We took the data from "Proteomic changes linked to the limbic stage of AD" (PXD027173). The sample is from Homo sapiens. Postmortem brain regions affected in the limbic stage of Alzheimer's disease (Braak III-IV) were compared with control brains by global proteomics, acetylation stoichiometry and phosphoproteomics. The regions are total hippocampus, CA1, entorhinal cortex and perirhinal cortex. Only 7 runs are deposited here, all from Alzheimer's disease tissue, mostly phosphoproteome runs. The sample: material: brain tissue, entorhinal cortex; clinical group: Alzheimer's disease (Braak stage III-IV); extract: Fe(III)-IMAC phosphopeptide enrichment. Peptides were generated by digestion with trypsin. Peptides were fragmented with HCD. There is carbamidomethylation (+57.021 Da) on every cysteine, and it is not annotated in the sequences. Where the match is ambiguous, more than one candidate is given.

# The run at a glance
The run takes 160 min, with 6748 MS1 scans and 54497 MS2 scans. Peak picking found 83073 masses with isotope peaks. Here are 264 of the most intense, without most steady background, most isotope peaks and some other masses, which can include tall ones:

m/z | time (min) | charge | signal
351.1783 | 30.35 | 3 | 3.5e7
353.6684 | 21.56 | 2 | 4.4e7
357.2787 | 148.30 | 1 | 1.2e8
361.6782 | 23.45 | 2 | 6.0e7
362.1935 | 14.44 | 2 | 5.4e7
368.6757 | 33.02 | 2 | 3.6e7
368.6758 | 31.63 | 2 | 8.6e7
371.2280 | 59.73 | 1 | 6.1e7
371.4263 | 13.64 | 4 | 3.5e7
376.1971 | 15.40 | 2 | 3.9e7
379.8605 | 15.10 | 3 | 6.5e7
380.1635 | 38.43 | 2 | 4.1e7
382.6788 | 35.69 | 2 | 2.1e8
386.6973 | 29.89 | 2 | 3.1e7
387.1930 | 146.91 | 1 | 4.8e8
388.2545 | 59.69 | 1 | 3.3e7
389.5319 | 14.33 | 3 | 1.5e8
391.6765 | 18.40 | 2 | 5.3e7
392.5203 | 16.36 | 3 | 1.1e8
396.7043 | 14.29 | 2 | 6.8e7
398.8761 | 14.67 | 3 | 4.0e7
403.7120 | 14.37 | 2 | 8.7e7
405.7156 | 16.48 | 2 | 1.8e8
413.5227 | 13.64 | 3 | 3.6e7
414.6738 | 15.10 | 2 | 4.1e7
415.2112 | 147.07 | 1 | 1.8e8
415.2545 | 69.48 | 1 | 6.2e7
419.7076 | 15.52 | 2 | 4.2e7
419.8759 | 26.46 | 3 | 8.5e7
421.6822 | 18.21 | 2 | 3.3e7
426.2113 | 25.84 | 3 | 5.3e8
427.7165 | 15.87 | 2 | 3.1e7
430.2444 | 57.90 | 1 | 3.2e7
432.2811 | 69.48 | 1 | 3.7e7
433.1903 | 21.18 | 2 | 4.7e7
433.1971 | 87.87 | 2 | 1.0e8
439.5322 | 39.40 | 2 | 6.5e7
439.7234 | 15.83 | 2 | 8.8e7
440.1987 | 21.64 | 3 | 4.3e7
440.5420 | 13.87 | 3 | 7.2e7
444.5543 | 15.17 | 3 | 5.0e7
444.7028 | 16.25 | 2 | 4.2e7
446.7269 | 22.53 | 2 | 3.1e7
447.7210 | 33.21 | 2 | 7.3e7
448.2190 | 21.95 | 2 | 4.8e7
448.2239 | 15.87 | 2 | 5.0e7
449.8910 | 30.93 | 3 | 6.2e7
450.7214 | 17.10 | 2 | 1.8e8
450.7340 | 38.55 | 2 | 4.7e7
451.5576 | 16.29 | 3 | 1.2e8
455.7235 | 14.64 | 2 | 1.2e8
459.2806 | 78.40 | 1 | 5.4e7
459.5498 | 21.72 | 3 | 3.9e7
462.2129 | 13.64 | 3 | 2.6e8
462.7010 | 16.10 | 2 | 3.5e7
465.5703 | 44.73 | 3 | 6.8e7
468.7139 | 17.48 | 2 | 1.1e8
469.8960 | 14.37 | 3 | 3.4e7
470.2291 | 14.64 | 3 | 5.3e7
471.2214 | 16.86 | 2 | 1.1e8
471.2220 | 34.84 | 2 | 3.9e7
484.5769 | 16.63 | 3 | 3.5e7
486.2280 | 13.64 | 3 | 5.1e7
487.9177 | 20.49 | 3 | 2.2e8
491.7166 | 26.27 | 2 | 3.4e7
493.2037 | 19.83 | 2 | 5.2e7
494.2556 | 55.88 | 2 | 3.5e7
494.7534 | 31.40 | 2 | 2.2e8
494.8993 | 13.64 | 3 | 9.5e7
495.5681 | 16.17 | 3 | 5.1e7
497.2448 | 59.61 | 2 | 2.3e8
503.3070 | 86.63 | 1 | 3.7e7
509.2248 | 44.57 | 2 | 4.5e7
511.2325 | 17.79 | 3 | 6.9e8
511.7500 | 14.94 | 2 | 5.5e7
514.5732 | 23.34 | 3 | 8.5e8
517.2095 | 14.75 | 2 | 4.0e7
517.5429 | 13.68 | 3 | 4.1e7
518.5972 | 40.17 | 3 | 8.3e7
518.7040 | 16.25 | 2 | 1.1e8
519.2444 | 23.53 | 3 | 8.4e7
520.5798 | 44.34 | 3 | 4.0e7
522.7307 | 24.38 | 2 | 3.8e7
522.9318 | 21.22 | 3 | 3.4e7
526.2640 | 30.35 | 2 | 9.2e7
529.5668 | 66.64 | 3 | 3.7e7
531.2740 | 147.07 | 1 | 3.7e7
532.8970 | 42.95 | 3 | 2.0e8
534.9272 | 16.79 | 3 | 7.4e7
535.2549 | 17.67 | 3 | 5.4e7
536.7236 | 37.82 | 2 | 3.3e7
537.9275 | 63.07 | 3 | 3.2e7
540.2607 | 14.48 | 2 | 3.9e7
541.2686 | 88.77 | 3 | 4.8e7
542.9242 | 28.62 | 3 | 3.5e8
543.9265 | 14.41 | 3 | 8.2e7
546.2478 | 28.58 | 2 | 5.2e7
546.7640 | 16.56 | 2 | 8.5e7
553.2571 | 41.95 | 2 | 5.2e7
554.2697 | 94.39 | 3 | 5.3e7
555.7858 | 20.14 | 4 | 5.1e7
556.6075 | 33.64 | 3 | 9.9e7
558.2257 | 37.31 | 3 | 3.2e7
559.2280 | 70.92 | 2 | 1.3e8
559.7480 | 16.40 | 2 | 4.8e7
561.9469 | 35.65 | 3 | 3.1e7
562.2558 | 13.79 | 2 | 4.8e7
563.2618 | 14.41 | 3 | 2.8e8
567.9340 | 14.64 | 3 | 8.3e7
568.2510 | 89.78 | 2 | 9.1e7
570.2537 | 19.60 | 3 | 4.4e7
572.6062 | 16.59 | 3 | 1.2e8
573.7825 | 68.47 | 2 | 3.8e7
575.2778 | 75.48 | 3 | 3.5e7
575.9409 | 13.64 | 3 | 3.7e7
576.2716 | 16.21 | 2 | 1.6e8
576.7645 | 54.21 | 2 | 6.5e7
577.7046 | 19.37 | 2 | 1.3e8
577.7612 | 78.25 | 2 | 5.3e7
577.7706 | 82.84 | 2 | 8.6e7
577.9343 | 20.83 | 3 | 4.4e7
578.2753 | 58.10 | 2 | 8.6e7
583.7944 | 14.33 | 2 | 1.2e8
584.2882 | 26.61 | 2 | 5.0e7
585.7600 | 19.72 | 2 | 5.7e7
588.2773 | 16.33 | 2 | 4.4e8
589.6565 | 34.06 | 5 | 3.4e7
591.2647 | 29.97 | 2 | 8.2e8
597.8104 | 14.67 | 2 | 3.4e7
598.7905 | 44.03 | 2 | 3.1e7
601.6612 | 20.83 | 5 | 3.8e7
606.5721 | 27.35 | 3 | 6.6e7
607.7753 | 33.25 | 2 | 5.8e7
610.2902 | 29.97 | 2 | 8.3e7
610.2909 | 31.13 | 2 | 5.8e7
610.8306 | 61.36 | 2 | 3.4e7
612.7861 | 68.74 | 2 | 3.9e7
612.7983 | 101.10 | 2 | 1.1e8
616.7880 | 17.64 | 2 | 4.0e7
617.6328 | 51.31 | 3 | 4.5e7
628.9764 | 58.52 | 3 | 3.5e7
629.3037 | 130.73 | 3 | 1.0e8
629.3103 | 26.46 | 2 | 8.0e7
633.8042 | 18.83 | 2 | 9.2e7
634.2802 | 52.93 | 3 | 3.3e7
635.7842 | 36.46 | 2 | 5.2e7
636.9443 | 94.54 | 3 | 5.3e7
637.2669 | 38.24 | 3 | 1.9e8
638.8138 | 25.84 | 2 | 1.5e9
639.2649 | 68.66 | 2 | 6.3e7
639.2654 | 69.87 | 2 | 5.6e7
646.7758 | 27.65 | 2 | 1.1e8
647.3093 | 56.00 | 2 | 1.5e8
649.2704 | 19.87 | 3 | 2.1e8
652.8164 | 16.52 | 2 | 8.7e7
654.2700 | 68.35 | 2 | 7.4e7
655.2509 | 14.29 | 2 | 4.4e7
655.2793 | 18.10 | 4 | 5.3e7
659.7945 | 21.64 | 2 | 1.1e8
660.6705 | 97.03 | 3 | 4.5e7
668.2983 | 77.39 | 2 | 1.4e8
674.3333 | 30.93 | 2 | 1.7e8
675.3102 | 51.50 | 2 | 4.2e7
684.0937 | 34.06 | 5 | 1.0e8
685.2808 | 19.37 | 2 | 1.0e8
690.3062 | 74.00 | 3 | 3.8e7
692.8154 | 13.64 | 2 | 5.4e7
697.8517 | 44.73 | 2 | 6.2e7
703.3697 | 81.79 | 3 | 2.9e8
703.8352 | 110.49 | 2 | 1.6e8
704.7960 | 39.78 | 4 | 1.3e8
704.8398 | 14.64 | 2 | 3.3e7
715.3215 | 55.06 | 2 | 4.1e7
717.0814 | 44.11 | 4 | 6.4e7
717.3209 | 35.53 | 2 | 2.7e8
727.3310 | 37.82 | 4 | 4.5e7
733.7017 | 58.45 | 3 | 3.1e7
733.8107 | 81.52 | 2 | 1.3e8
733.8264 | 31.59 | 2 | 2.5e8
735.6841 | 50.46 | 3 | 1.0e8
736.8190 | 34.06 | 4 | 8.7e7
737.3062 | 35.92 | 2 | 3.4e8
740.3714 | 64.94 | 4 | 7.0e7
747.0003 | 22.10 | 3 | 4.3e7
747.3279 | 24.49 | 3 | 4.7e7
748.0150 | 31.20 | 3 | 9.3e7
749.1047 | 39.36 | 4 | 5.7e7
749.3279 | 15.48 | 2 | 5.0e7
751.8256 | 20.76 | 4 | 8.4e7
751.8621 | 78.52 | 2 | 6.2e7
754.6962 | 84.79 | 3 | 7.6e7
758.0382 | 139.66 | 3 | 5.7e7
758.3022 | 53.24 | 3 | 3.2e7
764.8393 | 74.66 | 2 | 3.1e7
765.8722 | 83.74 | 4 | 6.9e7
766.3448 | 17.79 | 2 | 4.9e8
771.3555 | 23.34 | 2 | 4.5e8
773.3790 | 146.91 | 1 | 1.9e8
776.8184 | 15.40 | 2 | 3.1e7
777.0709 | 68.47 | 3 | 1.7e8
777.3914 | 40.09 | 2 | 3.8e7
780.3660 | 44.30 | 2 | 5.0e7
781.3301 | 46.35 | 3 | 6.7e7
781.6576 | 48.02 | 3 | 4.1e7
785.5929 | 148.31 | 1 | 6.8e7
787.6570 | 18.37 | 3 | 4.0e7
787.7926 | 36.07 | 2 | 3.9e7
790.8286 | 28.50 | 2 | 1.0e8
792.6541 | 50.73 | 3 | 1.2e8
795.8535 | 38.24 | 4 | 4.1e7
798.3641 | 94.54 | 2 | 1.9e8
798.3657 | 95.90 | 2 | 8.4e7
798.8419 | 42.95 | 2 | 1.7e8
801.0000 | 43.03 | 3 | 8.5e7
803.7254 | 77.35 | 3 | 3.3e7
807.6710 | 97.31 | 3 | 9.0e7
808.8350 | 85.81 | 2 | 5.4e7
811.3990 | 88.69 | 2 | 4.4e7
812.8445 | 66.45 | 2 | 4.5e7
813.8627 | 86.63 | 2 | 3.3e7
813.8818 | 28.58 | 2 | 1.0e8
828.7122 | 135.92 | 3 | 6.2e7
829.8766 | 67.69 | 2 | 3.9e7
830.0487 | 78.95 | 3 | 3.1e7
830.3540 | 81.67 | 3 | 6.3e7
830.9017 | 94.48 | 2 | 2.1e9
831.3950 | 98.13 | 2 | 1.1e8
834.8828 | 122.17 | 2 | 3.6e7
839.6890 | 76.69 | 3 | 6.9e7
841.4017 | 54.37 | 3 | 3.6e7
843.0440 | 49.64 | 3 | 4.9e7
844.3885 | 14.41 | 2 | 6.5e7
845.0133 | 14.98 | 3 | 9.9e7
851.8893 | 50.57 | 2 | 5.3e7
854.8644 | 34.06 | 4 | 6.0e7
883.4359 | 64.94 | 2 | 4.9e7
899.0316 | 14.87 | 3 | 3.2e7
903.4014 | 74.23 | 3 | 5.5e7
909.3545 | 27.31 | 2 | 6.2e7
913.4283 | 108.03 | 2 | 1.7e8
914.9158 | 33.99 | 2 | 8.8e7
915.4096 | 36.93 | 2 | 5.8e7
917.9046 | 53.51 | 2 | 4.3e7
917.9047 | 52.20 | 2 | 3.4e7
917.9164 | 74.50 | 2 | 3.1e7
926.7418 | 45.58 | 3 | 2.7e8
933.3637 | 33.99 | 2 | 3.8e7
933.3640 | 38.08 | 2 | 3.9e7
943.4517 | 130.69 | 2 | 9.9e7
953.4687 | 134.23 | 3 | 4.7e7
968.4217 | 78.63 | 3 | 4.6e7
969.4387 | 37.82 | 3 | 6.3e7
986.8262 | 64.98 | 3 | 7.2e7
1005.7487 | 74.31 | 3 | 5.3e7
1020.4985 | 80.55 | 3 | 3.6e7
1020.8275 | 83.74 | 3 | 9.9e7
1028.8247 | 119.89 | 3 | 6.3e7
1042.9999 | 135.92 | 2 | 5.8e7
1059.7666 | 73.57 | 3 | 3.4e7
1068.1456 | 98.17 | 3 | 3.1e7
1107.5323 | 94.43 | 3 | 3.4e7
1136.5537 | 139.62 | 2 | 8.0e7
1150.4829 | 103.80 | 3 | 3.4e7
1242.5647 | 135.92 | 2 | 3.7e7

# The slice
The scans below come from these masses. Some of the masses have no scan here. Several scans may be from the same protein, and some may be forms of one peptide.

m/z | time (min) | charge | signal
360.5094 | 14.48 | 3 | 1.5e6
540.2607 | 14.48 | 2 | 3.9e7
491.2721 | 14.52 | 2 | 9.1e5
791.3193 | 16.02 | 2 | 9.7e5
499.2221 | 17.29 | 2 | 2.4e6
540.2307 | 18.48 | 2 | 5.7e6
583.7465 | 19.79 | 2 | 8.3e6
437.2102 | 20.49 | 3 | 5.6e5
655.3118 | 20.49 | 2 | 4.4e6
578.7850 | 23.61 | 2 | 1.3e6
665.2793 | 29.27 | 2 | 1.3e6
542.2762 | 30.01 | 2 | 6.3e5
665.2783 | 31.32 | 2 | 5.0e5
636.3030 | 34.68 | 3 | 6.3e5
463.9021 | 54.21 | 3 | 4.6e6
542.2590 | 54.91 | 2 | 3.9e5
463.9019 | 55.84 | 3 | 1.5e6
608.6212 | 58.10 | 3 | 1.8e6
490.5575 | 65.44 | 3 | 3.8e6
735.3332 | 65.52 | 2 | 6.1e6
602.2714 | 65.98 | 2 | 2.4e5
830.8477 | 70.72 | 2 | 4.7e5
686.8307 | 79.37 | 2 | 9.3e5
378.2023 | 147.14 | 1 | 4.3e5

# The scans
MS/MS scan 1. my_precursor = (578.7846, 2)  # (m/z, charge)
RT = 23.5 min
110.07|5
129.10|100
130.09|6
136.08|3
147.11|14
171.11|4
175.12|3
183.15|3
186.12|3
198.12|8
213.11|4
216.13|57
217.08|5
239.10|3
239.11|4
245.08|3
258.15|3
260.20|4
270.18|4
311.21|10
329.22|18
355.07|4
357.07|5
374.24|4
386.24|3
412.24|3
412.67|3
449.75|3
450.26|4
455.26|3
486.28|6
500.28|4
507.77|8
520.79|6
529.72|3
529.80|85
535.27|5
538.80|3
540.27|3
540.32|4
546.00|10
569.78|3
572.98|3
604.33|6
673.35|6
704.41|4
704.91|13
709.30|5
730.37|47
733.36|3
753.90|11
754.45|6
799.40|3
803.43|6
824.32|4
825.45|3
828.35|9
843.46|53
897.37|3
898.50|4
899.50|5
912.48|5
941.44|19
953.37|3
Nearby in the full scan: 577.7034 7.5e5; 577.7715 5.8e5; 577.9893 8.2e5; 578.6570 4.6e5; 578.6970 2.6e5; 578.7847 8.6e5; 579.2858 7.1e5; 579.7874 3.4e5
Peptide call: SKIGS(ph)TENLK - 0.98
Peak assignments: 129.10 = y(1)-H2O | 130.09 = y(1)-NH3 | 147.11 = y(1) | 171.11 = internal IG | 198.12 = b(2)-H2O | 216.13 = b(2) | 260.20 = y(2) | 311.21 = b(3)-H2O | 329.22 = b(3) | 374.24 = y(3) | 386.24 = b(4) | 455.26 = b(5)-H3PO4 | 486.28 = y(9)-H3PO4 2+ | 529.80 = precursor-H3PO4 2+ | 535.27 = y(9) 2+ | 569.78 = precursor-H2O 2+ | 604.33 = y(5) | 673.35 = y(6)-H3PO4 | 730.37 = y(7)-H3PO4 | 799.40 = b(8)-H3PO4 | 828.35 = y(7) | 843.46 = y(8)-H3PO4 | 897.37 = b(8) | 912.48 = b(9)-H3PO4 | 941.44 = y(8)

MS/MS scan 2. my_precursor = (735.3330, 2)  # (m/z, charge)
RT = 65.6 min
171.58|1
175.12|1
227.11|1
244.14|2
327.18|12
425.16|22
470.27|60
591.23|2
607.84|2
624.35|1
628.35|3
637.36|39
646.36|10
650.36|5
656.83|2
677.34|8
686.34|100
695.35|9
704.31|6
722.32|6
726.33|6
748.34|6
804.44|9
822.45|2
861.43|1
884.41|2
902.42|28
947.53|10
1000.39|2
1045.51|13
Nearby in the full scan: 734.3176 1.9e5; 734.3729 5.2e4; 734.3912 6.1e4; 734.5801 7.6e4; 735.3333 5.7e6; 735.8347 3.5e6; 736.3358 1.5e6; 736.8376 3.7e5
Peptide call: SRT(ph)PSLPT(ph)PPTR - 0.99
Peak assignments: 175.12 = y(1) | 227.11 = b(2)-NH3 | 244.14 = b(2) | 327.18 = b(3)-H3PO4 | 425.16 = b(3) | 470.27 = y(4) | 591.23 = b(5)-H2O | 624.35 = b(6)-H3PO4 | 650.36 = y(6)-H3PO4 | 686.34 = precursor-H3PO4 2+ | 704.31 = b(6)-H2O | 722.32 = b(6) | 726.33 = precursor-H2O 2+ | 748.34 = y(6) | 861.43 = y(7) | 902.42 = b(8)-H3PO4 | 947.53 = y(9)-H3PO4 | 1000.39 = b(8) | 1045.51 = y(9)

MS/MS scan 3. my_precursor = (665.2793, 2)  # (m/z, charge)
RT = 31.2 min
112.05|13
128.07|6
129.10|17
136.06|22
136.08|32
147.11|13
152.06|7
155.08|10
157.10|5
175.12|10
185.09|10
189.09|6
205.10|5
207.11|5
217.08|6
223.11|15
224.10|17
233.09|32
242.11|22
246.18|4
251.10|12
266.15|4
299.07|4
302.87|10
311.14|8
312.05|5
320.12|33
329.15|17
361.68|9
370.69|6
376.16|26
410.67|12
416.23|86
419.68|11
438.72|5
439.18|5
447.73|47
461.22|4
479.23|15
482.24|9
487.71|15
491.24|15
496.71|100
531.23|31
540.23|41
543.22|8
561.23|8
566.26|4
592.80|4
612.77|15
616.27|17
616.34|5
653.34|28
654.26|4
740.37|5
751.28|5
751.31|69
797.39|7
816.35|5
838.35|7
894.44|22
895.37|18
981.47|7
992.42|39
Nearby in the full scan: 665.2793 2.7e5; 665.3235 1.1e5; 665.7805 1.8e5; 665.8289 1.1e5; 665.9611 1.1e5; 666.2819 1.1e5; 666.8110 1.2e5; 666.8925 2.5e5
Peptide call: YSSPGSPGT(ph)PGSR - 0.98
Peak assignments: 136.08 = imm(Y) | 155.08 = internal PG | 157.10 = internal SP-CO | 175.12 = y(1) | 185.09 = internal SP | 223.11 = a(2) | 224.10 = internal SPG-H2O | 233.09 = b(2)-H2O | 242.11 = internal SPG | 251.10 = b(2) | 320.12 = b(3)-H2O | 329.15 = internal SSPG | 370.69 = y(8)-H3PO4 2+ | 376.16 = y(7) 2+ | 410.67 = y(8)-H2O 2+ | 416.23 = y(4) | 419.68 = y(8) 2+ | 439.18 = y(9)-H2O 2+ | 447.73 = y(10)-H3PO4 2+ | 487.71 = y(10)-H2O 2+ | 491.24 = y(11)-H3PO4 2+ | 496.71 = y(10) 2+ | 531.23 = y(11)-H2O 2+ | 540.23 = y(11) 2+ | 561.23 = b(6)-H2O | 653.34 = y(7)-H3PO4 | 654.26 = y(6) | 740.37 = y(8)-H3PO4 | 751.31 = y(7) | 797.39 = y(9)-H3PO4 | 816.35 = b(9)-H3PO4 | 838.35 = y(8) | 894.44 = y(10)-H3PO4 | 895.37 = y(9) | 981.47 = y(11)-H3PO4 | 992.42 = y(10)

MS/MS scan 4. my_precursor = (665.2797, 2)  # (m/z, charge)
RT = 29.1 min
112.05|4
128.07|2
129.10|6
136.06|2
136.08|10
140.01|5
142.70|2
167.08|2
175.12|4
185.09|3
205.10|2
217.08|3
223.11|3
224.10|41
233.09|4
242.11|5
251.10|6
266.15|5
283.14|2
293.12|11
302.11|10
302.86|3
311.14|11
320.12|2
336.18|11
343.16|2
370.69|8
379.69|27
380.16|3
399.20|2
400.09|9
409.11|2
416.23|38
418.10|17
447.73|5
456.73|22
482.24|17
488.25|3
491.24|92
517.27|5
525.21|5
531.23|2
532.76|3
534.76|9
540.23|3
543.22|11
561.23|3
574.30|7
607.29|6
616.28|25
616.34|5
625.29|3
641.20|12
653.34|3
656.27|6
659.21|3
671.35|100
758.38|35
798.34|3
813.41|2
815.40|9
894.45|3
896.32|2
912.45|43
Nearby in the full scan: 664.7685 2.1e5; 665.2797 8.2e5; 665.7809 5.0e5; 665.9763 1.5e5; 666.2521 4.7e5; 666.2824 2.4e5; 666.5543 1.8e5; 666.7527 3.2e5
Same precursor as scan 3, but 2 min earlier. A modification may sit on another residue here, which would move the fragments between the two sites. Shared peaks include that scan's b(2), y(1), y(4) and y(11) 2+.
Peptide call: YSS(ph)PGSPGTPGSR - 0.99
Peak assignments: 136.08 = imm(Y) | 167.08 = internal SP-H2O | 175.12 = y(1) | 185.09 = internal SP | 223.11 = a(2) | 224.10 = internal PGS-H2O | 233.09 = b(2)-H2O | 242.11 = internal PGS | 251.10 = b(2) | 320.12 = b(3)-H3PO4 | 336.18 = y(7) 2+ | 343.16 = internal SPGT | 370.69 = y(8)-H2O 2+ | 379.69 = y(8) 2+ | 399.20 = y(4)-NH3 | 400.09 = b(3)-H2O | 409.11 = internal SS(ph)PG | 416.23 = y(4) | 418.10 = b(3) | 447.73 = y(10)-H2O 2+ | 456.73 = y(10) 2+ | 491.24 = y(11)-H3PO4 2+ | 517.27 = y(5) | 531.23 = y(11)-H2O 2+ | 534.76 = y(12)-H3PO4 2+ | 540.23 = y(11) 2+ | 561.23 = b(6)-H3PO4 | 574.30 = y(6) | 641.20 = b(6)-H2O | 653.34 = y(7)-H2O | 656.27 = precursor-H2O 2+ | 659.21 = b(6) | 671.35 = y(7) | 758.38 = y(8) | 815.40 = y(9) | 894.45 = y(10)-H2O | 896.32 = b(9)-H2O | 912.45 = y(10)

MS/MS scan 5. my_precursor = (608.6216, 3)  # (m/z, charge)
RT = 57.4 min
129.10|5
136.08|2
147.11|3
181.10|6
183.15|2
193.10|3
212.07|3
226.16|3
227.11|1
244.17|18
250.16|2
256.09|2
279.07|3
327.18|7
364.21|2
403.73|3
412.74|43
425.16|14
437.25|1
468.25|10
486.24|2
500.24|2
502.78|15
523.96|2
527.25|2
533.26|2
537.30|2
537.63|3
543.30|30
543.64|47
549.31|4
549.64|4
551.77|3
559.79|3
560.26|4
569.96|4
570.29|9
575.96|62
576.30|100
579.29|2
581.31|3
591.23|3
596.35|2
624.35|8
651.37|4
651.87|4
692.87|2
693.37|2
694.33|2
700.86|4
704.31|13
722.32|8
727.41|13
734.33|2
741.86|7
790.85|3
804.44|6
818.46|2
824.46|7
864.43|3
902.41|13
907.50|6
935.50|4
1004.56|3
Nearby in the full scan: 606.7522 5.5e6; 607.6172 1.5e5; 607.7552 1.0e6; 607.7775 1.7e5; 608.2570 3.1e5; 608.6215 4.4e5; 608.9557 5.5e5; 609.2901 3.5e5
Against scan 2, this peptide measures about 354.19 Da heavier. Recurring here: that scan's b(3) and b(6). Shifted by that mass: that scan's y(4) to 824.46 (y(7) here).
Peptide call: SRT(ph)PSLPT(ph)PPTREPK - 0.50 or S(ph)RTPSLPT(ph)PPTREPK - 0.45
Peak assignments, assuming the first: 129.10 = y(1)-H2O | 147.11 = y(1) | 226.16 = y(2)-H2O | 227.11 = b(2)-NH3 | 244.17 = y(2) | 279.07 = internal T(ph)P | 327.18 = b(3)-H3PO4 | 364.21 = y(6) 2+ | 403.73 = y(7)-H2O 2+ | 412.74 = y(7) 2+ | 425.16 = b(3) | 500.24 = b(9)-H3PO4 2+ | 502.78 = y(9)-H3PO4 2+ | 551.77 = y(9) 2+ | 575.96 = precursor-H3PO4 3+ | 576.30 = precursor-H3PO4 3+ 13C | 581.31 = internal PPTRE | 591.23 = b(5)-H2O | 624.35 = b(6)-H3PO4 | 651.37 = y(12)-H3PO4 2+ | 651.87 = y(12)-H3PO4 2+ 13C | 694.33 = a(6) | 704.31 = b(6)-H2O | 722.32 = b(6) | 727.41 = y(6) | 741.86 = b(13)-H3PO4 2+ | 790.85 = b(13) 2+ | 824.46 = y(7) | 902.41 = b(8)-H3PO4 | 907.50 = y(8)-H3PO4 | 1004.56 = y(9)-H3PO4

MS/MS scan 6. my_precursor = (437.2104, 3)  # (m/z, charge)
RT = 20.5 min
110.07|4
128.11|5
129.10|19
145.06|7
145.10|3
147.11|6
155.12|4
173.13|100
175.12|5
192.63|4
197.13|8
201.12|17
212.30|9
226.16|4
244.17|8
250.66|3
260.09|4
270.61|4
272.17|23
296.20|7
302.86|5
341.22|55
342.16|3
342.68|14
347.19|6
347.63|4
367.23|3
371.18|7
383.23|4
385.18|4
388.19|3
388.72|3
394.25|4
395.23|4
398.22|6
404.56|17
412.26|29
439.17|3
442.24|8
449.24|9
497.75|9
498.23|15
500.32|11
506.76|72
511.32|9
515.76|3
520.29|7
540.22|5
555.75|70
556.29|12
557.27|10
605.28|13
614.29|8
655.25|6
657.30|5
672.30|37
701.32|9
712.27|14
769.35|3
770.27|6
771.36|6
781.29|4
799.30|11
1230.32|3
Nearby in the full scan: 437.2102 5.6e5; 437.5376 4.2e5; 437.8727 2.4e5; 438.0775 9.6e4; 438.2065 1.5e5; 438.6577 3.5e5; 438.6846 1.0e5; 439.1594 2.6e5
Peptide call: KSPVVSGDTS(ph)PR - 0.95
Peak assignments: 175.12 = y(1) | 260.09 = internal SGD | 270.61 = y(4) 2+ | 272.17 = y(2) | 296.20 = internal PVV | 347.63 = y(6)-H2O 2+ | 383.23 = internal SPVV | 394.25 = b(4)-H2O | 395.23 = b(4)-NH3 | 412.26 = b(4) | 439.17 = y(3) | 442.24 = y(4)-H3PO4 | 511.32 = b(5) | 540.22 = y(4) | 557.27 = y(5)-H3PO4 | 614.29 = y(6)-H3PO4 | 655.25 = y(5) | 701.32 = y(7)-H3PO4 | 712.27 = y(6) | 781.29 = y(7)-H2O | 799.30 = y(7)

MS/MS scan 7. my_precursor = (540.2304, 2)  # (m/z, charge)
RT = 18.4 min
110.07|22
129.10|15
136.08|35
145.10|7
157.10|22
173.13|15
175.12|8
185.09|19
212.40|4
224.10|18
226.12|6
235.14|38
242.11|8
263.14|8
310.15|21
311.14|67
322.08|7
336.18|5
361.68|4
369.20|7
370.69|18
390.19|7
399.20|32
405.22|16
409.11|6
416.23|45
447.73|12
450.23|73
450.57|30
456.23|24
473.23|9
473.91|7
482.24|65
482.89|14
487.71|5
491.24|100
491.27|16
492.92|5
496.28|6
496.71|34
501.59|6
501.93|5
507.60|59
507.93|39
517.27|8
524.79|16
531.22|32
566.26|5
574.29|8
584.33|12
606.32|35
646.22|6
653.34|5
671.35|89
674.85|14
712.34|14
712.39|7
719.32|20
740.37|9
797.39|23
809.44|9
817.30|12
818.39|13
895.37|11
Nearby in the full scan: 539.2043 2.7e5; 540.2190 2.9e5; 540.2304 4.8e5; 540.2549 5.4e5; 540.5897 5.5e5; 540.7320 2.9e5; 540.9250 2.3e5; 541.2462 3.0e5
Relative to scan 3, the neutral mass is about 250.10 Da lighter. Recurring here: that scan's y(1), y(4), y(9) and y(10) 2+.
Peptide call: SPGS(ph)PGTPGSR - 0.99
Peak assignments: 157.10 = a(2) | 175.12 = y(1) | 185.09 = b(2) | 224.10 = b(3)-H2O | 242.11 = b(3) | 311.14 = b(4)-H3PO4 | 322.08 = internal PGS(ph) | 336.18 = y(7) 2+ | 370.69 = y(8)-H3PO4 2+ | 399.20 = y(4)-NH3 | 409.11 = b(4) | 416.23 = y(4) | 447.73 = y(10)-H3PO4 2+ | 487.71 = y(10)-H2O 2+ | 491.24 = precursor-H3PO4 2+ | 496.71 = y(10) 2+ | 517.27 = y(5) | 531.22 = precursor-H2O 2+ | 566.26 = b(7)-H3PO4 | 574.29 = y(6) | 646.22 = b(7)-H2O | 653.34 = y(7)-H2O | 671.35 = y(7) | 740.37 = y(8)-H3PO4 | 797.39 = y(9)-H3PO4 | 895.37 = y(9)

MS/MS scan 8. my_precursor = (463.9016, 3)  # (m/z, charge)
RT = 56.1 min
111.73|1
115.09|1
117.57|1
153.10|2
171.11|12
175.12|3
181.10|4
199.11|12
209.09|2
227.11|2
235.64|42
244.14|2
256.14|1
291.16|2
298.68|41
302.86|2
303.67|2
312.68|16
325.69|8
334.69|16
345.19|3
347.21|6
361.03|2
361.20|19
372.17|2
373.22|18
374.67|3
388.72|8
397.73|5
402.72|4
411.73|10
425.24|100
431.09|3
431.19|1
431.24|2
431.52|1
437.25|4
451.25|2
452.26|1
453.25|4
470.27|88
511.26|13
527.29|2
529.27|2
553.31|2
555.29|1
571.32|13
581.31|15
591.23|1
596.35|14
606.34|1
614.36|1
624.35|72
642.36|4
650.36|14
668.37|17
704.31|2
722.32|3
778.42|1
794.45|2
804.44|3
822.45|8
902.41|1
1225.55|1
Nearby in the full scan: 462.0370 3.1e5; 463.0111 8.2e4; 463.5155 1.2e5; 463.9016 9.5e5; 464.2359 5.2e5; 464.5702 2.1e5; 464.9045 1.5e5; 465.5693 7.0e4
Compared with scan 2, the neutral mass is about 79.97 Da lighter. The peaks in common include scan 2's b(2), b(6), y(1) and y(4). Shifted by that mass: that scan's b(3) to 345.19, y(6) to 668.37.
Peptide call: SRTPS(ph)LPTPPTR - 0.80 or SRT(ph)PSLPTPPTR - 0.15
Peak assignments, assuming the first: 171.11 = internal TP-CO | 175.12 = y(1) | 181.10 = internal TP-H2O | 199.11 = internal TP | 227.11 = b(2)-NH3 | 235.64 = y(4) 2+ | 244.14 = b(2) | 256.14 = b(5)-H3PO4 2+ | 312.68 = b(6)-H3PO4 2+ | 325.69 = y(6)-H2O 2+ | 334.69 = y(6) 2+ | 345.19 = b(3) | 361.20 = b(7)-H3PO4 2+ | 373.22 = y(3) | 411.73 = b(8)-H3PO4 2+ | 431.24 = precursor-H3PO4 3+ | 452.26 = y(4)-H2O | 453.25 = y(4)-NH3 | 470.27 = y(4) | 511.26 = b(5)-H3PO4 | 553.31 = y(5)-H2O | 571.32 = y(5) | 591.23 = b(5)-H2O | 624.35 = b(6)-H3PO4 | 650.36 = y(6)-H2O | 668.37 = y(6) | 704.31 = b(6)-H2O | 722.32 = b(6) | 822.45 = b(8)-H3PO4 | 902.41 = b(8)-H2O

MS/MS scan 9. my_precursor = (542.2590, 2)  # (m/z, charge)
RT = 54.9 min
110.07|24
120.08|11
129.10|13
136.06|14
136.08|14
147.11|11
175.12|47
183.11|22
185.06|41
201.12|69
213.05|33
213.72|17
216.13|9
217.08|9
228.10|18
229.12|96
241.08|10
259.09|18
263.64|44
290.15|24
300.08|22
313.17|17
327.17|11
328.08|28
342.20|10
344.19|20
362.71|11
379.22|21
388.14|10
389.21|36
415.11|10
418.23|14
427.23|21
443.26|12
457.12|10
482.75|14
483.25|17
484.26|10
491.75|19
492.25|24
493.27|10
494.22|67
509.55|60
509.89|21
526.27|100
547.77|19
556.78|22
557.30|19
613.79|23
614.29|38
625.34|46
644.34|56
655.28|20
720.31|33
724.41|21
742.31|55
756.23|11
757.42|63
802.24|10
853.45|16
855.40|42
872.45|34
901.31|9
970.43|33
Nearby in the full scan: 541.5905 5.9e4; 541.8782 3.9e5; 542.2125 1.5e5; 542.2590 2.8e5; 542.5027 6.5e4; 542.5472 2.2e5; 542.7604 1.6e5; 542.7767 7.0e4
Peptide call: LDLSNVQS(ph)K - 0.99
Peak assignments: 129.10 = y(1)-H2O | 147.11 = y(1) | 201.12 = a(2) | 216.13 = y(2)-H3PO4 | 229.12 = b(2) | 342.20 = b(3) | 344.19 = y(3)-H3PO4 | 379.22 = y(7)-H3PO4 2+ | 443.26 = y(4)-H3PO4 | 493.27 = precursor-H3PO4 2+ | 557.30 = y(5)-H3PO4 | 644.34 = y(6)-H3PO4 | 655.28 = y(5) | 742.31 = y(6) | 757.42 = y(7)-H3PO4 | 855.40 = y(7) | 872.45 = y(8)-H3PO4 | 970.43 = y(8)

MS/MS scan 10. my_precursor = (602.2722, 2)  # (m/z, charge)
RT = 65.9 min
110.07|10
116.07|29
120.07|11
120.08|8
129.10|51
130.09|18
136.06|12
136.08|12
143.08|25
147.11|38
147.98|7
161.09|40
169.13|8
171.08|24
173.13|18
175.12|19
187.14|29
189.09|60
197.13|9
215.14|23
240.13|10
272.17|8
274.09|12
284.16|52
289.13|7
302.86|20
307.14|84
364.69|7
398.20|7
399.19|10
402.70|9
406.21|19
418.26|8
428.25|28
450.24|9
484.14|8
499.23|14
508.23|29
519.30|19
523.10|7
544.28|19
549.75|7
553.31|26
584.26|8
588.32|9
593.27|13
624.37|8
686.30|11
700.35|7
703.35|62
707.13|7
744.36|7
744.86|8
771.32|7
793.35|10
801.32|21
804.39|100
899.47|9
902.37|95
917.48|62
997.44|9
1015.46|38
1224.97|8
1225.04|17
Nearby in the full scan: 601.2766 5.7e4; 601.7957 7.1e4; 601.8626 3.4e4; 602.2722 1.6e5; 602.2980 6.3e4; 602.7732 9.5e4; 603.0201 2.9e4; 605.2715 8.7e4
Peptide call: STLTDS(ph)LVCK - 0.99
Peak assignments: 129.10 = y(1)-H2O | 130.09 = y(1)-NH3 | 147.11 = y(1) | 161.09 = a(2) | 171.08 = b(2)-H2O | 187.14 = internal TL-CO | 189.09 = b(2) | 197.13 = internal TL-H2O | 215.14 = internal TL | 284.16 = b(3)-H2O | 289.13 = y(2)-H2O | 307.14 = y(2) | 402.70 = y(7)-H3PO4 2+ | 406.21 = y(3) | 499.23 = y(8)-H2O 2+ | 508.23 = y(8) 2+ | 519.30 = y(4) | 549.75 = y(9)-H2O 2+ | 588.32 = y(5)-H3PO4 | 593.27 = precursor-H2O 2+ | 686.30 = y(5) | 700.35 = b(7)-H3PO4 | 703.35 = y(6)-H3PO4 | 801.32 = y(6) | 804.39 = y(7)-H3PO4 | 902.37 = y(7) | 917.48 = y(8)-H3PO4 | 997.44 = y(8)-H2O | 1015.46 = y(8)

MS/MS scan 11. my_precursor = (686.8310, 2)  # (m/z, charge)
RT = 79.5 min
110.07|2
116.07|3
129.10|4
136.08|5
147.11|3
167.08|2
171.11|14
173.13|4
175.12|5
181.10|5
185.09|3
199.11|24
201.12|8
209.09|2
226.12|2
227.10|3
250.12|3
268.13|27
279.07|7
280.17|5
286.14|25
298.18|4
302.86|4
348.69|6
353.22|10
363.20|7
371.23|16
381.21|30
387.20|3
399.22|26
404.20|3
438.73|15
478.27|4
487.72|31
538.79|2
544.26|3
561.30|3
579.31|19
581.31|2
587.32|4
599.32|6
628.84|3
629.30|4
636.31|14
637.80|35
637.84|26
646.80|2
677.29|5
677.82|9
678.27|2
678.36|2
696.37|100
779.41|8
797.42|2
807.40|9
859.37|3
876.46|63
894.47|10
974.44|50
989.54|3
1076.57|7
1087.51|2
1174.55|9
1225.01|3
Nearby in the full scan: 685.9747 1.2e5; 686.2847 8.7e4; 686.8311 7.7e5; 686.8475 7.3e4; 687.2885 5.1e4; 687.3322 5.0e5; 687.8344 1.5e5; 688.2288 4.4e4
Peptide call: TPSLPT(ph)PPTREP - 0.99
Peak assignments: 116.07 = y(1) | 167.08 = internal PS-H2O | 171.11 = a(2) | 173.13 = internal SL-CO | 181.10 = b(2)-H2O | 185.09 = internal PS | 199.11 = b(2) | 201.12 = internal SL | 227.10 = y(2)-H2O | 268.13 = b(3)-H2O | 279.07 = internal PT(ph) | 280.17 = internal PSL-H2O | 286.14 = b(3) | 298.18 = internal PSL | 348.69 = y(6) 2+ | 371.23 = a(4) | 381.21 = b(4)-H2O | 387.20 = internal TRE | 399.22 = b(4) | 438.73 = y(8)-H3PO4 2+ | 478.27 = b(5)-H2O | 487.72 = y(8) 2+ | 538.79 = y(10)-H3PO4 2+ | 544.26 = y(9) 2+ | 579.31 = b(6)-H3PO4 | 581.31 = y(5)-H2O | 587.32 = y(11)-H3PO4 2+ | 599.32 = y(5) | 629.30 = b(11) 2+ | 636.31 = y(11) 2+ | 637.84 = precursor-H3PO4 2+ | 677.29 = b(6) | 677.82 = precursor-H2O 2+ | 678.36 = y(6)-H2O | 696.37 = y(6) | 779.41 = y(7)-H3PO4 | 859.37 = y(7)-H2O | 876.46 = y(8)-H3PO4 | 974.44 = y(8) | 989.54 = y(9)-H3PO4 | 1076.57 = y(10)-H3PO4 | 1087.51 = y(9) | 1174.55 = y(10)

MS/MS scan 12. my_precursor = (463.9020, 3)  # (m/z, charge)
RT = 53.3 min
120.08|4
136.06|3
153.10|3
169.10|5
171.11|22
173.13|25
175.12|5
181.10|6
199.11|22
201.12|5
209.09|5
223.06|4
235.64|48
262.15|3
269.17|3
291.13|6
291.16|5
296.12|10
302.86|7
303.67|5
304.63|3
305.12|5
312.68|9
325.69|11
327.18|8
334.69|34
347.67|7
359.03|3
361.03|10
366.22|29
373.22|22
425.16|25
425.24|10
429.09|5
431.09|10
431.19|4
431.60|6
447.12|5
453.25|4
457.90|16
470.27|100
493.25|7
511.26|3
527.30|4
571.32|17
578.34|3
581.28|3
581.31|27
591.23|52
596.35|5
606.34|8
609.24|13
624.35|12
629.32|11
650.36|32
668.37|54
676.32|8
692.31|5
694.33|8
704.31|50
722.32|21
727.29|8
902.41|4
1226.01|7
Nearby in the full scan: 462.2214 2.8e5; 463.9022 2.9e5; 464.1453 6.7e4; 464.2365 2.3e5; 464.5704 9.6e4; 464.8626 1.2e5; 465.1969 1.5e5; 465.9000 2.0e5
Relative to scan 2, this peptide measures about 79.97 Da lighter. Shared peaks include scan 2's b(3), b(6), y(1) and y(4). Moved by the same mass: scan 2's y(6) to 668.37.
Peptide call: SRT(ph)PSLPTPPTR - 0.50 or S(ph)RTPSLPTPPTR - 0.50
Peak assignments, assuming the first: 171.11 = internal PT-CO | 173.13 = internal SL-CO | 175.12 = y(1) | 181.10 = internal PT-H2O | 199.11 = internal PT | 201.12 = internal SL | 235.64 = y(4) 2+ | 296.12 = b(5)-H2O 2+ | 305.12 = b(5) 2+ | 312.68 = b(6)-H3PO4 2+ | 325.69 = y(6)-H2O 2+ | 327.18 = b(3)-H3PO4 | 334.69 = y(6) 2+ | 373.22 = y(3) | 425.16 = b(3) | 453.25 = y(4)-NH3 | 457.90 = precursor-H2O 3+ | 470.27 = y(4) | 511.26 = b(5)-H3PO4 | 571.32 = y(5) | 591.23 = b(5)-H2O | 609.24 = b(5) | 624.35 = b(6)-H3PO4 | 650.36 = y(6)-H2O | 668.37 = y(6) | 694.33 = a(6) | 704.31 = b(6)-H2O | 722.32 = b(6) | 902.41 = b(8)-H2O

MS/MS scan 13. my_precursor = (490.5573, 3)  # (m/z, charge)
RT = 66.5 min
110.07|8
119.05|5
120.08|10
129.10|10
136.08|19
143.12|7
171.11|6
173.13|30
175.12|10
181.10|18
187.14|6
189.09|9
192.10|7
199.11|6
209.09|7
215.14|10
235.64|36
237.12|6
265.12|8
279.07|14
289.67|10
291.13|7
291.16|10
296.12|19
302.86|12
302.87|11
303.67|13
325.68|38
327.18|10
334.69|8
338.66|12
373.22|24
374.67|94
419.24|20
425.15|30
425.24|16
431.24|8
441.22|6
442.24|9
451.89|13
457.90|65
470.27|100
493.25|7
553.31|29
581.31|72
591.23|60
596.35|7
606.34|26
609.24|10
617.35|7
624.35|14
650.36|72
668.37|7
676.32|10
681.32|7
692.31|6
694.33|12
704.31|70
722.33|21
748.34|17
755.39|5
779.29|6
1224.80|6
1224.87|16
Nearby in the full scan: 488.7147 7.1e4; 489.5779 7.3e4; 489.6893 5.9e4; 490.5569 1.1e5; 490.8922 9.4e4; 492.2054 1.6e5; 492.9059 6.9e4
Same neutral mass as scan 2, in a different charge state. Recurring here: scan 2's b(3), b(6), y(1), y(4) and y(6).
Peptide call: SRT(ph)PSLPT(ph)PPTR - 0.50 or S(ph)RTPSLPT(ph)PPTR - 0.45
Peak assignments, assuming the first: 171.11 = internal PT-CO | 175.12 = y(1) | 181.10 = internal PT-H2O | 199.11 = internal PT | 235.64 = y(4) 2+ | 279.07 = internal T(ph)P | 296.12 = b(5)-H2O 2+ | 325.68 = y(6)-H3PO4 2+ | 327.18 = b(3)-H3PO4 | 373.22 = y(3) | 374.67 = y(6) 2+ | 425.15 = b(3) | 457.90 = precursor-H3PO4 3+ | 470.27 = y(4) | 553.31 = y(5)-H3PO4 | 591.23 = b(5)-H2O | 609.24 = b(5) | 624.35 = b(6)-H3PO4 | 650.36 = y(6)-H3PO4 | 694.33 = a(6) | 704.31 = b(6)-H2O | 722.33 = b(6) | 748.34 = y(6)

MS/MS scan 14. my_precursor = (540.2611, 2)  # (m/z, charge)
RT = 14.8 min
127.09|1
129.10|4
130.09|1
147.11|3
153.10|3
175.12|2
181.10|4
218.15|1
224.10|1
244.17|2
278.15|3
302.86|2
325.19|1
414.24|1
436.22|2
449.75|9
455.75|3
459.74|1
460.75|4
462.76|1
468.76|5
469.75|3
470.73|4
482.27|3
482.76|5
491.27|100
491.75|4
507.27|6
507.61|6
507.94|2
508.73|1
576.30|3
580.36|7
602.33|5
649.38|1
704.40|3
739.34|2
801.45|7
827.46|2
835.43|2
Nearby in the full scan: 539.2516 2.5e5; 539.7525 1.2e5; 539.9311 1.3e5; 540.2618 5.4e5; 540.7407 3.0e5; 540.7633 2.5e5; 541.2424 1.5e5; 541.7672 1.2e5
Peptide call: T(ph)PPKSPSSAK - 0.99
Peak assignments: 129.10 = y(1)-H2O | 130.09 = y(1)-NH3 | 147.11 = y(1) | 181.10 = b(2)-H3PO4 | 218.15 = y(2) | 278.15 = b(3)-H3PO4 | 449.75 = y(9) 2+ | 491.27 = precursor-H3PO4 2+ | 576.30 = y(6) | 704.40 = y(7) | 801.45 = y(8) | 835.43 = b(9)-H3PO4

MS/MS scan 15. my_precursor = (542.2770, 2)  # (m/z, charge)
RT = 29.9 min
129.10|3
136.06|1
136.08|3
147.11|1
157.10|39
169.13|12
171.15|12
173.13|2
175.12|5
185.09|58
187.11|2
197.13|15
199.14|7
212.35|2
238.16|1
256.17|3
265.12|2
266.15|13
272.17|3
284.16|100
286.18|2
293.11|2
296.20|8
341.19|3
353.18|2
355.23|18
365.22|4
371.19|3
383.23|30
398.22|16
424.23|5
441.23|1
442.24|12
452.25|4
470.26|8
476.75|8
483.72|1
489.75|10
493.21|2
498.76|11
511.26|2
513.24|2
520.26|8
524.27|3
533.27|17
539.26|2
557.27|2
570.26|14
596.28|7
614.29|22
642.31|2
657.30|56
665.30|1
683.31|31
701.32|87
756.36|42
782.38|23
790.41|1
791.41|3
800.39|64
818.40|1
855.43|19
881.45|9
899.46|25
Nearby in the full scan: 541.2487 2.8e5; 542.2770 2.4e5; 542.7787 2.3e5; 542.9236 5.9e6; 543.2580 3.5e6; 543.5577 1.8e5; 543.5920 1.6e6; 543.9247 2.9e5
Peptide call: SPVVSGDTS(-h2o)PR - 0.80 or SPVVSGDT(-h2o)SPR - 0.10
Peak assignments, assuming the first: 157.10 = a(2) | 169.13 = internal PV-CO | 171.15 = internal VV-CO | 175.12 = y(1) | 185.09 = b(2) | 187.11 = internal VS | 197.13 = internal PV | 199.14 = internal VV | 256.17 = a(3) | 266.15 = b(3)-H2O | 272.17 = y(2) | 284.16 = b(3) | 286.18 = internal VVS | 296.20 = internal PVV | 341.19 = y(3) | 355.23 = a(4) | 365.22 = b(4)-H2O | 383.23 = b(4) | 424.23 = y(4)-H2O | 441.23 = y(9)-H2O 2+ | 442.24 = y(4) | 452.25 = b(5)-H2O | 470.26 = b(5) | 489.75 = y(10)-H2O 2+ | 498.76 = y(10) 2+ | 533.27 = precursor-H2O 2+ | 539.26 = y(5)-H2O | 557.27 = y(5) | 596.28 = y(6)-H2O | 614.29 = y(6) | 642.31 = b(7) | 683.31 = y(7)-H2O | 701.32 = y(7) | 782.38 = y(8)-H2O | 800.39 = y(8) | 881.45 = y(9)-H2O | 899.46 = y(9)

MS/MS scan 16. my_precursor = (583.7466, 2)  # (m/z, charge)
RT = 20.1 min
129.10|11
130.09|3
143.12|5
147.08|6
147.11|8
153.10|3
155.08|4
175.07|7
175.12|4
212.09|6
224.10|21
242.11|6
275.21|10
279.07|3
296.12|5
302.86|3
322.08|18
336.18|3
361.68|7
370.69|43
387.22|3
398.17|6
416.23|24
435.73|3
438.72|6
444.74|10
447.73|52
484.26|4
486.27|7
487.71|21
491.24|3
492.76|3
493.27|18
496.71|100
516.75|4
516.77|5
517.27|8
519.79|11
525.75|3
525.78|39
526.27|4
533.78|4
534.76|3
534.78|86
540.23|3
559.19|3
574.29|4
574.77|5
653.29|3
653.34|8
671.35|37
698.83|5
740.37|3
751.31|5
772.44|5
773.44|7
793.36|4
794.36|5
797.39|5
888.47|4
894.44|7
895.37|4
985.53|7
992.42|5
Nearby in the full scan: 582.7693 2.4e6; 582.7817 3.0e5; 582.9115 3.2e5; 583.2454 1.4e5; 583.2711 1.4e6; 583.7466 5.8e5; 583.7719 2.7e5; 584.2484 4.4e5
Relative to scan 7, the neutral mass is about 87.03 Da heavier. Shared peaks include scan 7's y(1), y(4), y(5), y(6), y(7), y(7) 2+, y(9) and y(10) 2+.
Peptide call: SSPGS(ph)PGTPGSR - 0.99
Peak assignments: 147.08 = a(2) | 155.08 = internal PG | 175.07 = b(2) | 175.12 = y(1) | 224.10 = internal SPG-H2O | 242.11 = internal SPG | 322.08 = internal PGS(ph) | 336.18 = y(7) 2+ | 370.69 = y(8)-H3PO4 2+ | 398.17 = b(5)-H3PO4 | 416.23 = y(4) | 447.73 = y(10)-H3PO4 2+ | 487.71 = y(10)-H2O 2+ | 491.24 = y(11)-H3PO4 2+ | 496.71 = y(10) 2+ | 517.27 = y(5) | 534.76 = precursor-H3PO4 2+ | 540.23 = y(11) 2+ | 574.29 = y(6) | 653.29 = b(8)-H3PO4 | 653.34 = y(7)-H2O | 671.35 = y(7) | 740.37 = y(8)-H3PO4 | 797.39 = y(9)-H3PO4 | 894.44 = y(10)-H3PO4 | 895.37 = y(9) | 992.42 = y(10)

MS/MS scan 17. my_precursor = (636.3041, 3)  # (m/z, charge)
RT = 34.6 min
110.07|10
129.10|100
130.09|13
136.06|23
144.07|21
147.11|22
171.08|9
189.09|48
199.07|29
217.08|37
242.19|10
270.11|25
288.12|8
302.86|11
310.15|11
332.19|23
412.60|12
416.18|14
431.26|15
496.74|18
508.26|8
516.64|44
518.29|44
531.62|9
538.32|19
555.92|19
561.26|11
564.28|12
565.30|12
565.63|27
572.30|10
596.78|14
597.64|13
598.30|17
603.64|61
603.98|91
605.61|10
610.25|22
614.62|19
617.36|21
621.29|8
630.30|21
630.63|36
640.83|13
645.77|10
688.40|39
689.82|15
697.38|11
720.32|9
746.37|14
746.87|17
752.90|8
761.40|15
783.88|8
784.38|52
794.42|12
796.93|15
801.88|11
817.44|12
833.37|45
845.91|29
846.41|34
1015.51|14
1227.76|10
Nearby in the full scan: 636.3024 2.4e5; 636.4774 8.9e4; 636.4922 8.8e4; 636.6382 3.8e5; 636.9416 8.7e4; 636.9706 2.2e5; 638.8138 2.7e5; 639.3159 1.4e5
Peptide call: DTAQLHKS(ph)EEAVSVGQK - 0.99
Peak assignments: 110.07 = imm(H) | 129.10 = y(1)-H2O | 130.09 = y(1)-NH3 | 147.11 = y(1) | 189.09 = a(2) | 199.07 = b(2)-H2O | 217.08 = b(2) | 270.11 = b(3)-H2O | 288.12 = b(3) | 332.19 = y(3) | 416.18 = b(4) | 431.26 = y(4) | 496.74 = b(9)-H3PO4 2+ | 508.26 = y(10)-H3PO4 2+ | 518.29 = y(5) | 561.26 = b(10)-H3PO4 2+ | 564.28 = y(15) 3+ | 572.30 = y(11)-H3PO4 2+ | 596.78 = b(11)-H3PO4 2+ | 603.64 = precursor-H3PO4 3+ | 603.98 = precursor-H3PO4 3+ 13C | 610.25 = b(10) 2+ | 617.36 = y(6) | 621.29 = y(11) 2+ | 630.30 = precursor-H2O 3+ | 630.63 = precursor-NH3 3+ | 640.83 = y(12)-H3PO4 2+ | 645.77 = b(11) 2+ | 688.40 = y(7) | 689.82 = y(12) 2+ | 697.38 = y(13)-H3PO4 2+ | 746.37 = y(13) 2+ | 746.87 = y(13) 2+ 13C | 761.40 = y(14)-H3PO4 2+ | 794.42 = b(7) | 796.93 = y(15)-H3PO4 2+ | 801.88 = y(14)-NH3 2+ | 817.44 = y(8) | 845.91 = y(15) 2+ | 846.41 = y(15) 2+ 13C | 1015.51 = y(10)-H3PO4

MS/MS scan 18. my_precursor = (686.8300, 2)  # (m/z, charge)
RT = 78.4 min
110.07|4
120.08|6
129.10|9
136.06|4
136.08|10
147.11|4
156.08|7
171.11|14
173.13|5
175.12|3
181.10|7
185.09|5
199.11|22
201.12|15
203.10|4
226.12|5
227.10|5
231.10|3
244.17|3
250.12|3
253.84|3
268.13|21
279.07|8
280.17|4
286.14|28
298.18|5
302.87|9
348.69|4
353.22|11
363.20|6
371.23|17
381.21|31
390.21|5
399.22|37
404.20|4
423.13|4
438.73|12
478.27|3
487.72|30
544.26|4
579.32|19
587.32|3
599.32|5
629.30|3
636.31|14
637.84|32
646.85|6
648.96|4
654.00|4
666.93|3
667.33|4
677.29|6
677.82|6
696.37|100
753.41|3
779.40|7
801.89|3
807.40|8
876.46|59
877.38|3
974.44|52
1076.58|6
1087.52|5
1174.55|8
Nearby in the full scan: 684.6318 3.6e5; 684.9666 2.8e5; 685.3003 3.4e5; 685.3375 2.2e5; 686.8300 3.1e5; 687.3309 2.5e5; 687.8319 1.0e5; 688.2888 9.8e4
The same precursor as scan 11. Shared peaks include that scan's y(6), y(6) 2+, y(8), y(8) 2+, y(9), y(9) 2+, y(10) and y(11) 2+.
Peptide call: TPSLPT(ph)PPTREP - 0.99
Peak assignments: 171.11 = a(2) | 173.13 = internal SL-CO | 181.10 = b(2)-H2O | 185.09 = internal PS | 199.11 = b(2) | 201.12 = internal SL | 227.10 = y(2)-H2O | 268.13 = b(3)-H2O | 279.07 = internal PT(ph) | 280.17 = internal PSL-H2O | 286.14 = b(3) | 298.18 = internal PSL | 348.69 = y(6) 2+ | 371.23 = a(4) | 381.21 = b(4)-H2O | 390.21 = y(7)-H3PO4 2+ | 399.22 = b(4) | 438.73 = y(8)-H3PO4 2+ | 478.27 = b(5)-H2O | 487.72 = y(8) 2+ | 544.26 = y(9) 2+ | 579.32 = b(6)-H3PO4 | 587.32 = y(11)-H3PO4 2+ | 599.32 = y(5) | 629.30 = b(11) 2+ | 636.31 = y(11) 2+ | 637.84 = precursor-H3PO4 2+ | 677.29 = b(6) | 677.82 = precursor-H2O 2+ | 696.37 = y(6) | 779.40 = y(7)-H3PO4 | 876.46 = y(8)-H3PO4 | 877.38 = y(7) | 974.44 = y(8) | 1076.58 = y(10)-H3PO4 | 1087.52 = y(9) | 1174.55 = y(10)

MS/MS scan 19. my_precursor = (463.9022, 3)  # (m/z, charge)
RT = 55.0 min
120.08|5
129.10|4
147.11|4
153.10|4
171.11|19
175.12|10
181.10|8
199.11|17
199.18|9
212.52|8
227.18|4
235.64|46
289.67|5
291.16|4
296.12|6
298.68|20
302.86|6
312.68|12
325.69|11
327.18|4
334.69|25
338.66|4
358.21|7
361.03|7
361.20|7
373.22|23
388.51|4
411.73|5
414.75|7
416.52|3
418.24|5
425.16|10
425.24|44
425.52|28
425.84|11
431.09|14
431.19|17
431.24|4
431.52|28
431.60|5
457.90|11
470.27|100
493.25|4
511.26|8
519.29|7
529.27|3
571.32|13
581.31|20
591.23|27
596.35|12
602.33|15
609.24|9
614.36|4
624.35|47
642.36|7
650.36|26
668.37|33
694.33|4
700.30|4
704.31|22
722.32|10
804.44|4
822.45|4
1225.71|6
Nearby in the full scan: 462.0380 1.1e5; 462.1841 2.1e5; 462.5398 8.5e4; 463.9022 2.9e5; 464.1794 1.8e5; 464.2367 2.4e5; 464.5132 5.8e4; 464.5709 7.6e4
Against scan 2, this peptide measures about 79.97 Da lighter. Shared peaks include scan 2's b(3), b(6), y(1) and y(4). Shifted by that mass: that scan's y(6) to 668.37.
Peptide call: S(ph)RTPSLPTPPTR - 0.60 or SRT(ph)PSLPTPPTR - 0.35
Peak assignments, assuming the first: 171.11 = internal TP-CO | 175.12 = y(1) | 181.10 = internal TP-H2O | 199.11 = internal TP | 235.64 = y(4) 2+ | 296.12 = b(5)-H2O 2+ | 312.68 = b(6)-H3PO4 2+ | 325.69 = y(6)-H2O 2+ | 327.18 = b(3)-H3PO4 | 334.69 = y(6) 2+ | 361.20 = b(7)-H3PO4 2+ | 373.22 = y(3) | 411.73 = b(8)-H3PO4 2+ | 425.16 = b(3) | 431.24 = precursor-H3PO4 3+ | 457.90 = precursor-H2O 3+ | 470.27 = y(4) | 511.26 = b(5)-H3PO4 | 571.32 = y(5) | 591.23 = b(5)-H2O | 609.24 = b(5) | 624.35 = b(6)-H3PO4 | 650.36 = y(6)-H2O | 668.37 = y(6) | 694.33 = a(6) | 704.31 = b(6)-H2O | 722.32 = b(6) | 822.45 = b(8)-H3PO4

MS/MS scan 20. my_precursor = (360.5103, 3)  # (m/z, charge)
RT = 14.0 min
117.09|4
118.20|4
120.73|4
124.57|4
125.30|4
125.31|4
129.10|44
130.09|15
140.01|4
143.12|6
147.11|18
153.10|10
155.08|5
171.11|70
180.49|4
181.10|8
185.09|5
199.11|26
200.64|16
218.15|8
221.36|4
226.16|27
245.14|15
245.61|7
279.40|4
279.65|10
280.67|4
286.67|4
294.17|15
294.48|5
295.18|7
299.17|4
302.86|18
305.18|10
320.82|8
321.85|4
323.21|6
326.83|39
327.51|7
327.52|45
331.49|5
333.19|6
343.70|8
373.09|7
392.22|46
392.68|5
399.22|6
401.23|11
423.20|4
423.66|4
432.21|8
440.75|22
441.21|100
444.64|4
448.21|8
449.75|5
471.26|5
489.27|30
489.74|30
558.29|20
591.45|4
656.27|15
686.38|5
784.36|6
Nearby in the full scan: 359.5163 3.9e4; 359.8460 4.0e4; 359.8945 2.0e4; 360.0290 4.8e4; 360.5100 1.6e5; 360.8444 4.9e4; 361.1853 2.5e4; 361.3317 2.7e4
Peptide call: TPPKS(ph)PSSAK - 0.98
Peak assignments: 129.10 = y(1)-H2O | 130.09 = y(1)-NH3 | 147.11 = y(1) | 171.11 = a(2) | 181.10 = b(2)-H2O | 185.09 = internal PS | 199.11 = b(2) | 218.15 = y(2) | 226.16 = internal PK | 245.14 = y(5) 2+ | 279.65 = y(6)-H3PO4 2+ | 294.48 = y(8) 3+ | 305.18 = y(3) | 323.21 = internal PPK | 326.83 = y(9) 3+ | 343.70 = y(7)-H3PO4 2+ | 392.22 = y(8)-H3PO4 2+ | 392.68 = y(7) 2+ | 432.21 = y(8)-H2O 2+ | 440.75 = y(9)-H3PO4 2+ | 441.21 = y(8) 2+ | 471.26 = y(5)-H2O | 489.27 = y(5) | 489.74 = y(9) 2+ | 558.29 = y(6)-H3PO4 | 656.27 = y(6) | 686.38 = y(7)-H3PO4 | 784.36 = y(7)

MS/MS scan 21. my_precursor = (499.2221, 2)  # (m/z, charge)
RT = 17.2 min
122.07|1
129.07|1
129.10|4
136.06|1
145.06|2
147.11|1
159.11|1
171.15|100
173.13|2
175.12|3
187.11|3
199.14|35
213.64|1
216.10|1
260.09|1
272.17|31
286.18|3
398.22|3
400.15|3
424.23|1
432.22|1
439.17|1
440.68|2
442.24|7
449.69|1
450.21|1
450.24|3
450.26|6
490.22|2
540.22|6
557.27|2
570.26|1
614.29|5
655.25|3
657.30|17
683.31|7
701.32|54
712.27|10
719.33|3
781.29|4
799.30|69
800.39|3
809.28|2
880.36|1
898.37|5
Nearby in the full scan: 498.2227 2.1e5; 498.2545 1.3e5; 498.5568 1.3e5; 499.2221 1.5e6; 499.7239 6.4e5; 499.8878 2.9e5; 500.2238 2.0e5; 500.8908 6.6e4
Against scan 6, this peptide measures about 312.18 Da lighter. Recurring here: that scan's y(1), y(2), y(3), y(4), y(5), y(6) and y(7). Moved by the same mass: that scan's b(5) to 199.14 (b(2) here).
Peptide call: VVSGDTS(ph)PR - 0.98
Peak assignments: 145.06 = internal SG | 159.11 = internal VS-CO | 171.15 = a(2) | 175.12 = y(1) | 187.11 = internal VS | 199.14 = b(2) | 260.09 = internal SGD | 272.17 = y(2) | 286.18 = b(3) | 400.15 = y(7) 2+ | 439.17 = y(3) | 440.68 = y(8)-H2O 2+ | 442.24 = y(4)-H3PO4 | 449.69 = y(8) 2+ | 490.22 = precursor-H2O 2+ | 540.22 = y(4) | 557.27 = y(5)-H3PO4 | 614.29 = y(6)-H3PO4 | 655.25 = y(5) | 701.32 = y(7)-H3PO4 | 712.27 = y(6) | 781.29 = y(7)-H2O | 799.30 = y(7) | 800.39 = y(8)-H3PO4 | 880.36 = y(8)-H2O | 898.37 = y(8)

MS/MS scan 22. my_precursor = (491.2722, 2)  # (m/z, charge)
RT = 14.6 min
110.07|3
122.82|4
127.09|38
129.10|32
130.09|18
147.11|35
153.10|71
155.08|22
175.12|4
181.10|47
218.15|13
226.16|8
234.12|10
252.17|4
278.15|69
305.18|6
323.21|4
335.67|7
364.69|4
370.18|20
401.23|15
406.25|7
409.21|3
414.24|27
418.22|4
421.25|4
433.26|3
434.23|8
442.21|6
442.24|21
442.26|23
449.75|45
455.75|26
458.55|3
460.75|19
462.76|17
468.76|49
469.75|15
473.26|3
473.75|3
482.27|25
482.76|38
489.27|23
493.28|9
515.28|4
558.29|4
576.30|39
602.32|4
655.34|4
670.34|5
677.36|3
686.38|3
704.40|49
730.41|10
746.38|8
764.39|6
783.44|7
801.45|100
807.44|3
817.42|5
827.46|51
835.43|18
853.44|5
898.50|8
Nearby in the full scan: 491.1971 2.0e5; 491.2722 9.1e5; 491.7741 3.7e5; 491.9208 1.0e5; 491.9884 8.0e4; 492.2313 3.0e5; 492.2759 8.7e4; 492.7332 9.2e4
Relative to scan 14, the neutral mass is about 97.98 Da lighter. Recurring here: that scan's y(1), y(2), y(6), y(7), y(8) and y(9) 2+.
Peptide call: T(-h2o)PPKSPSSAK - 0.90
Peak assignments: 129.10 = y(1)-H2O | 130.09 = y(1)-NH3 | 147.11 = y(1) | 153.10 = a(2) | 181.10 = b(2) | 218.15 = y(2) | 226.16 = internal PK | 278.15 = b(3) | 305.18 = y(3) | 323.21 = internal PPK | 401.23 = y(8) 2+ | 406.25 = b(4) | 409.21 = b(9)-H2O 2+ | 418.22 = b(9) 2+ | 449.75 = y(9) 2+ | 482.27 = precursor-H2O 2+ | 482.76 = precursor-NH3 2+ | 489.27 = y(5) | 493.28 = b(5) | 558.29 = y(6)-H2O | 576.30 = y(6) | 677.36 = b(7) | 686.38 = y(7)-H2O | 704.40 = y(7) | 746.38 = b(8)-H2O | 764.39 = b(8) | 783.44 = y(8)-H2O | 801.45 = y(8) | 807.44 = a(9) | 817.42 = b(9)-H2O | 835.43 = b(9) | 898.50 = y(9)

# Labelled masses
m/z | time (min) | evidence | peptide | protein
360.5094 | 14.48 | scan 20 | TPPKS(ph)PSSAK | MAPT
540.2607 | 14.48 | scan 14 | T(ph)PPKSPSSAK | MAPT
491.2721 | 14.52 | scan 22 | T(-h2o)PPKSPSSAK | MAPT
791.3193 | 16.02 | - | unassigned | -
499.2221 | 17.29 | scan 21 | VVSGDTS(ph)PR | MAPT
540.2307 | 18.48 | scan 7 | SPGS(ph)PGTPGSR | MAPT
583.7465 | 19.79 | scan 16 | SSPGS(ph)PGTPGSR | MAPT
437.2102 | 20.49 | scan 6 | KSPVVSGDTS(ph)PR | MAPT
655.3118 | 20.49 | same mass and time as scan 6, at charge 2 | KSPVVSGDTS(ph)PR | MAPT
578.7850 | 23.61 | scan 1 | SKIGS(ph)TENLK | MAPT
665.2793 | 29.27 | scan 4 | YSS(ph)PGSPGTPGSR | MAPT
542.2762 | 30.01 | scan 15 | SPVVSGDTS(-h2o)PR (site uncertain) | MAPT
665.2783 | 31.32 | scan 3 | YSSPGSPGT(ph)PGSR | MAPT
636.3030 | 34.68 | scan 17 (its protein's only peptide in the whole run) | DTAQLHKS(ph)EEAVSVGQK | ATP13A2 (rests on one peptide)
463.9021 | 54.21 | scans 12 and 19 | S(ph)RTPSLPTPPTR (site uncertain) | MAPT
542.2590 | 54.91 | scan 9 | LDLSNVQS(ph)K | MAPT
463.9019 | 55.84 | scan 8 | SRTPS(ph)LPTPPTR (site uncertain) | MAPT
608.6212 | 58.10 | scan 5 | SRT(ph)PSLPT(ph)PPTREPK (site uncertain) | MAPT
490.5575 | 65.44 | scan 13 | SRT(ph)PSLPT(ph)PPTR (site uncertain) | MAPT
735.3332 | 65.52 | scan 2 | SRT(ph)PSLPT(ph)PPTR | MAPT
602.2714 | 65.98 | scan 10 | STLTDS(ph)LVCK | EEF2
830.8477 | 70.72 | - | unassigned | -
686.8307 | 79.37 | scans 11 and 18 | TPSLPT(ph)PPTREP | MAPT
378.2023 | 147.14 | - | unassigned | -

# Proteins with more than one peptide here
- Scans 1, 2, 3, 4, 5, 6, 7, 8, 9, 11, 12, 13, 14, 15, 16, 18, 19, 20, 21 and 22: 12 peptides of Microtubule-associated protein tau (MAPT, P10636). These scans cover residues 514-541, 548-557, 575-584, 599-607 and 712-723 of its 758 residues.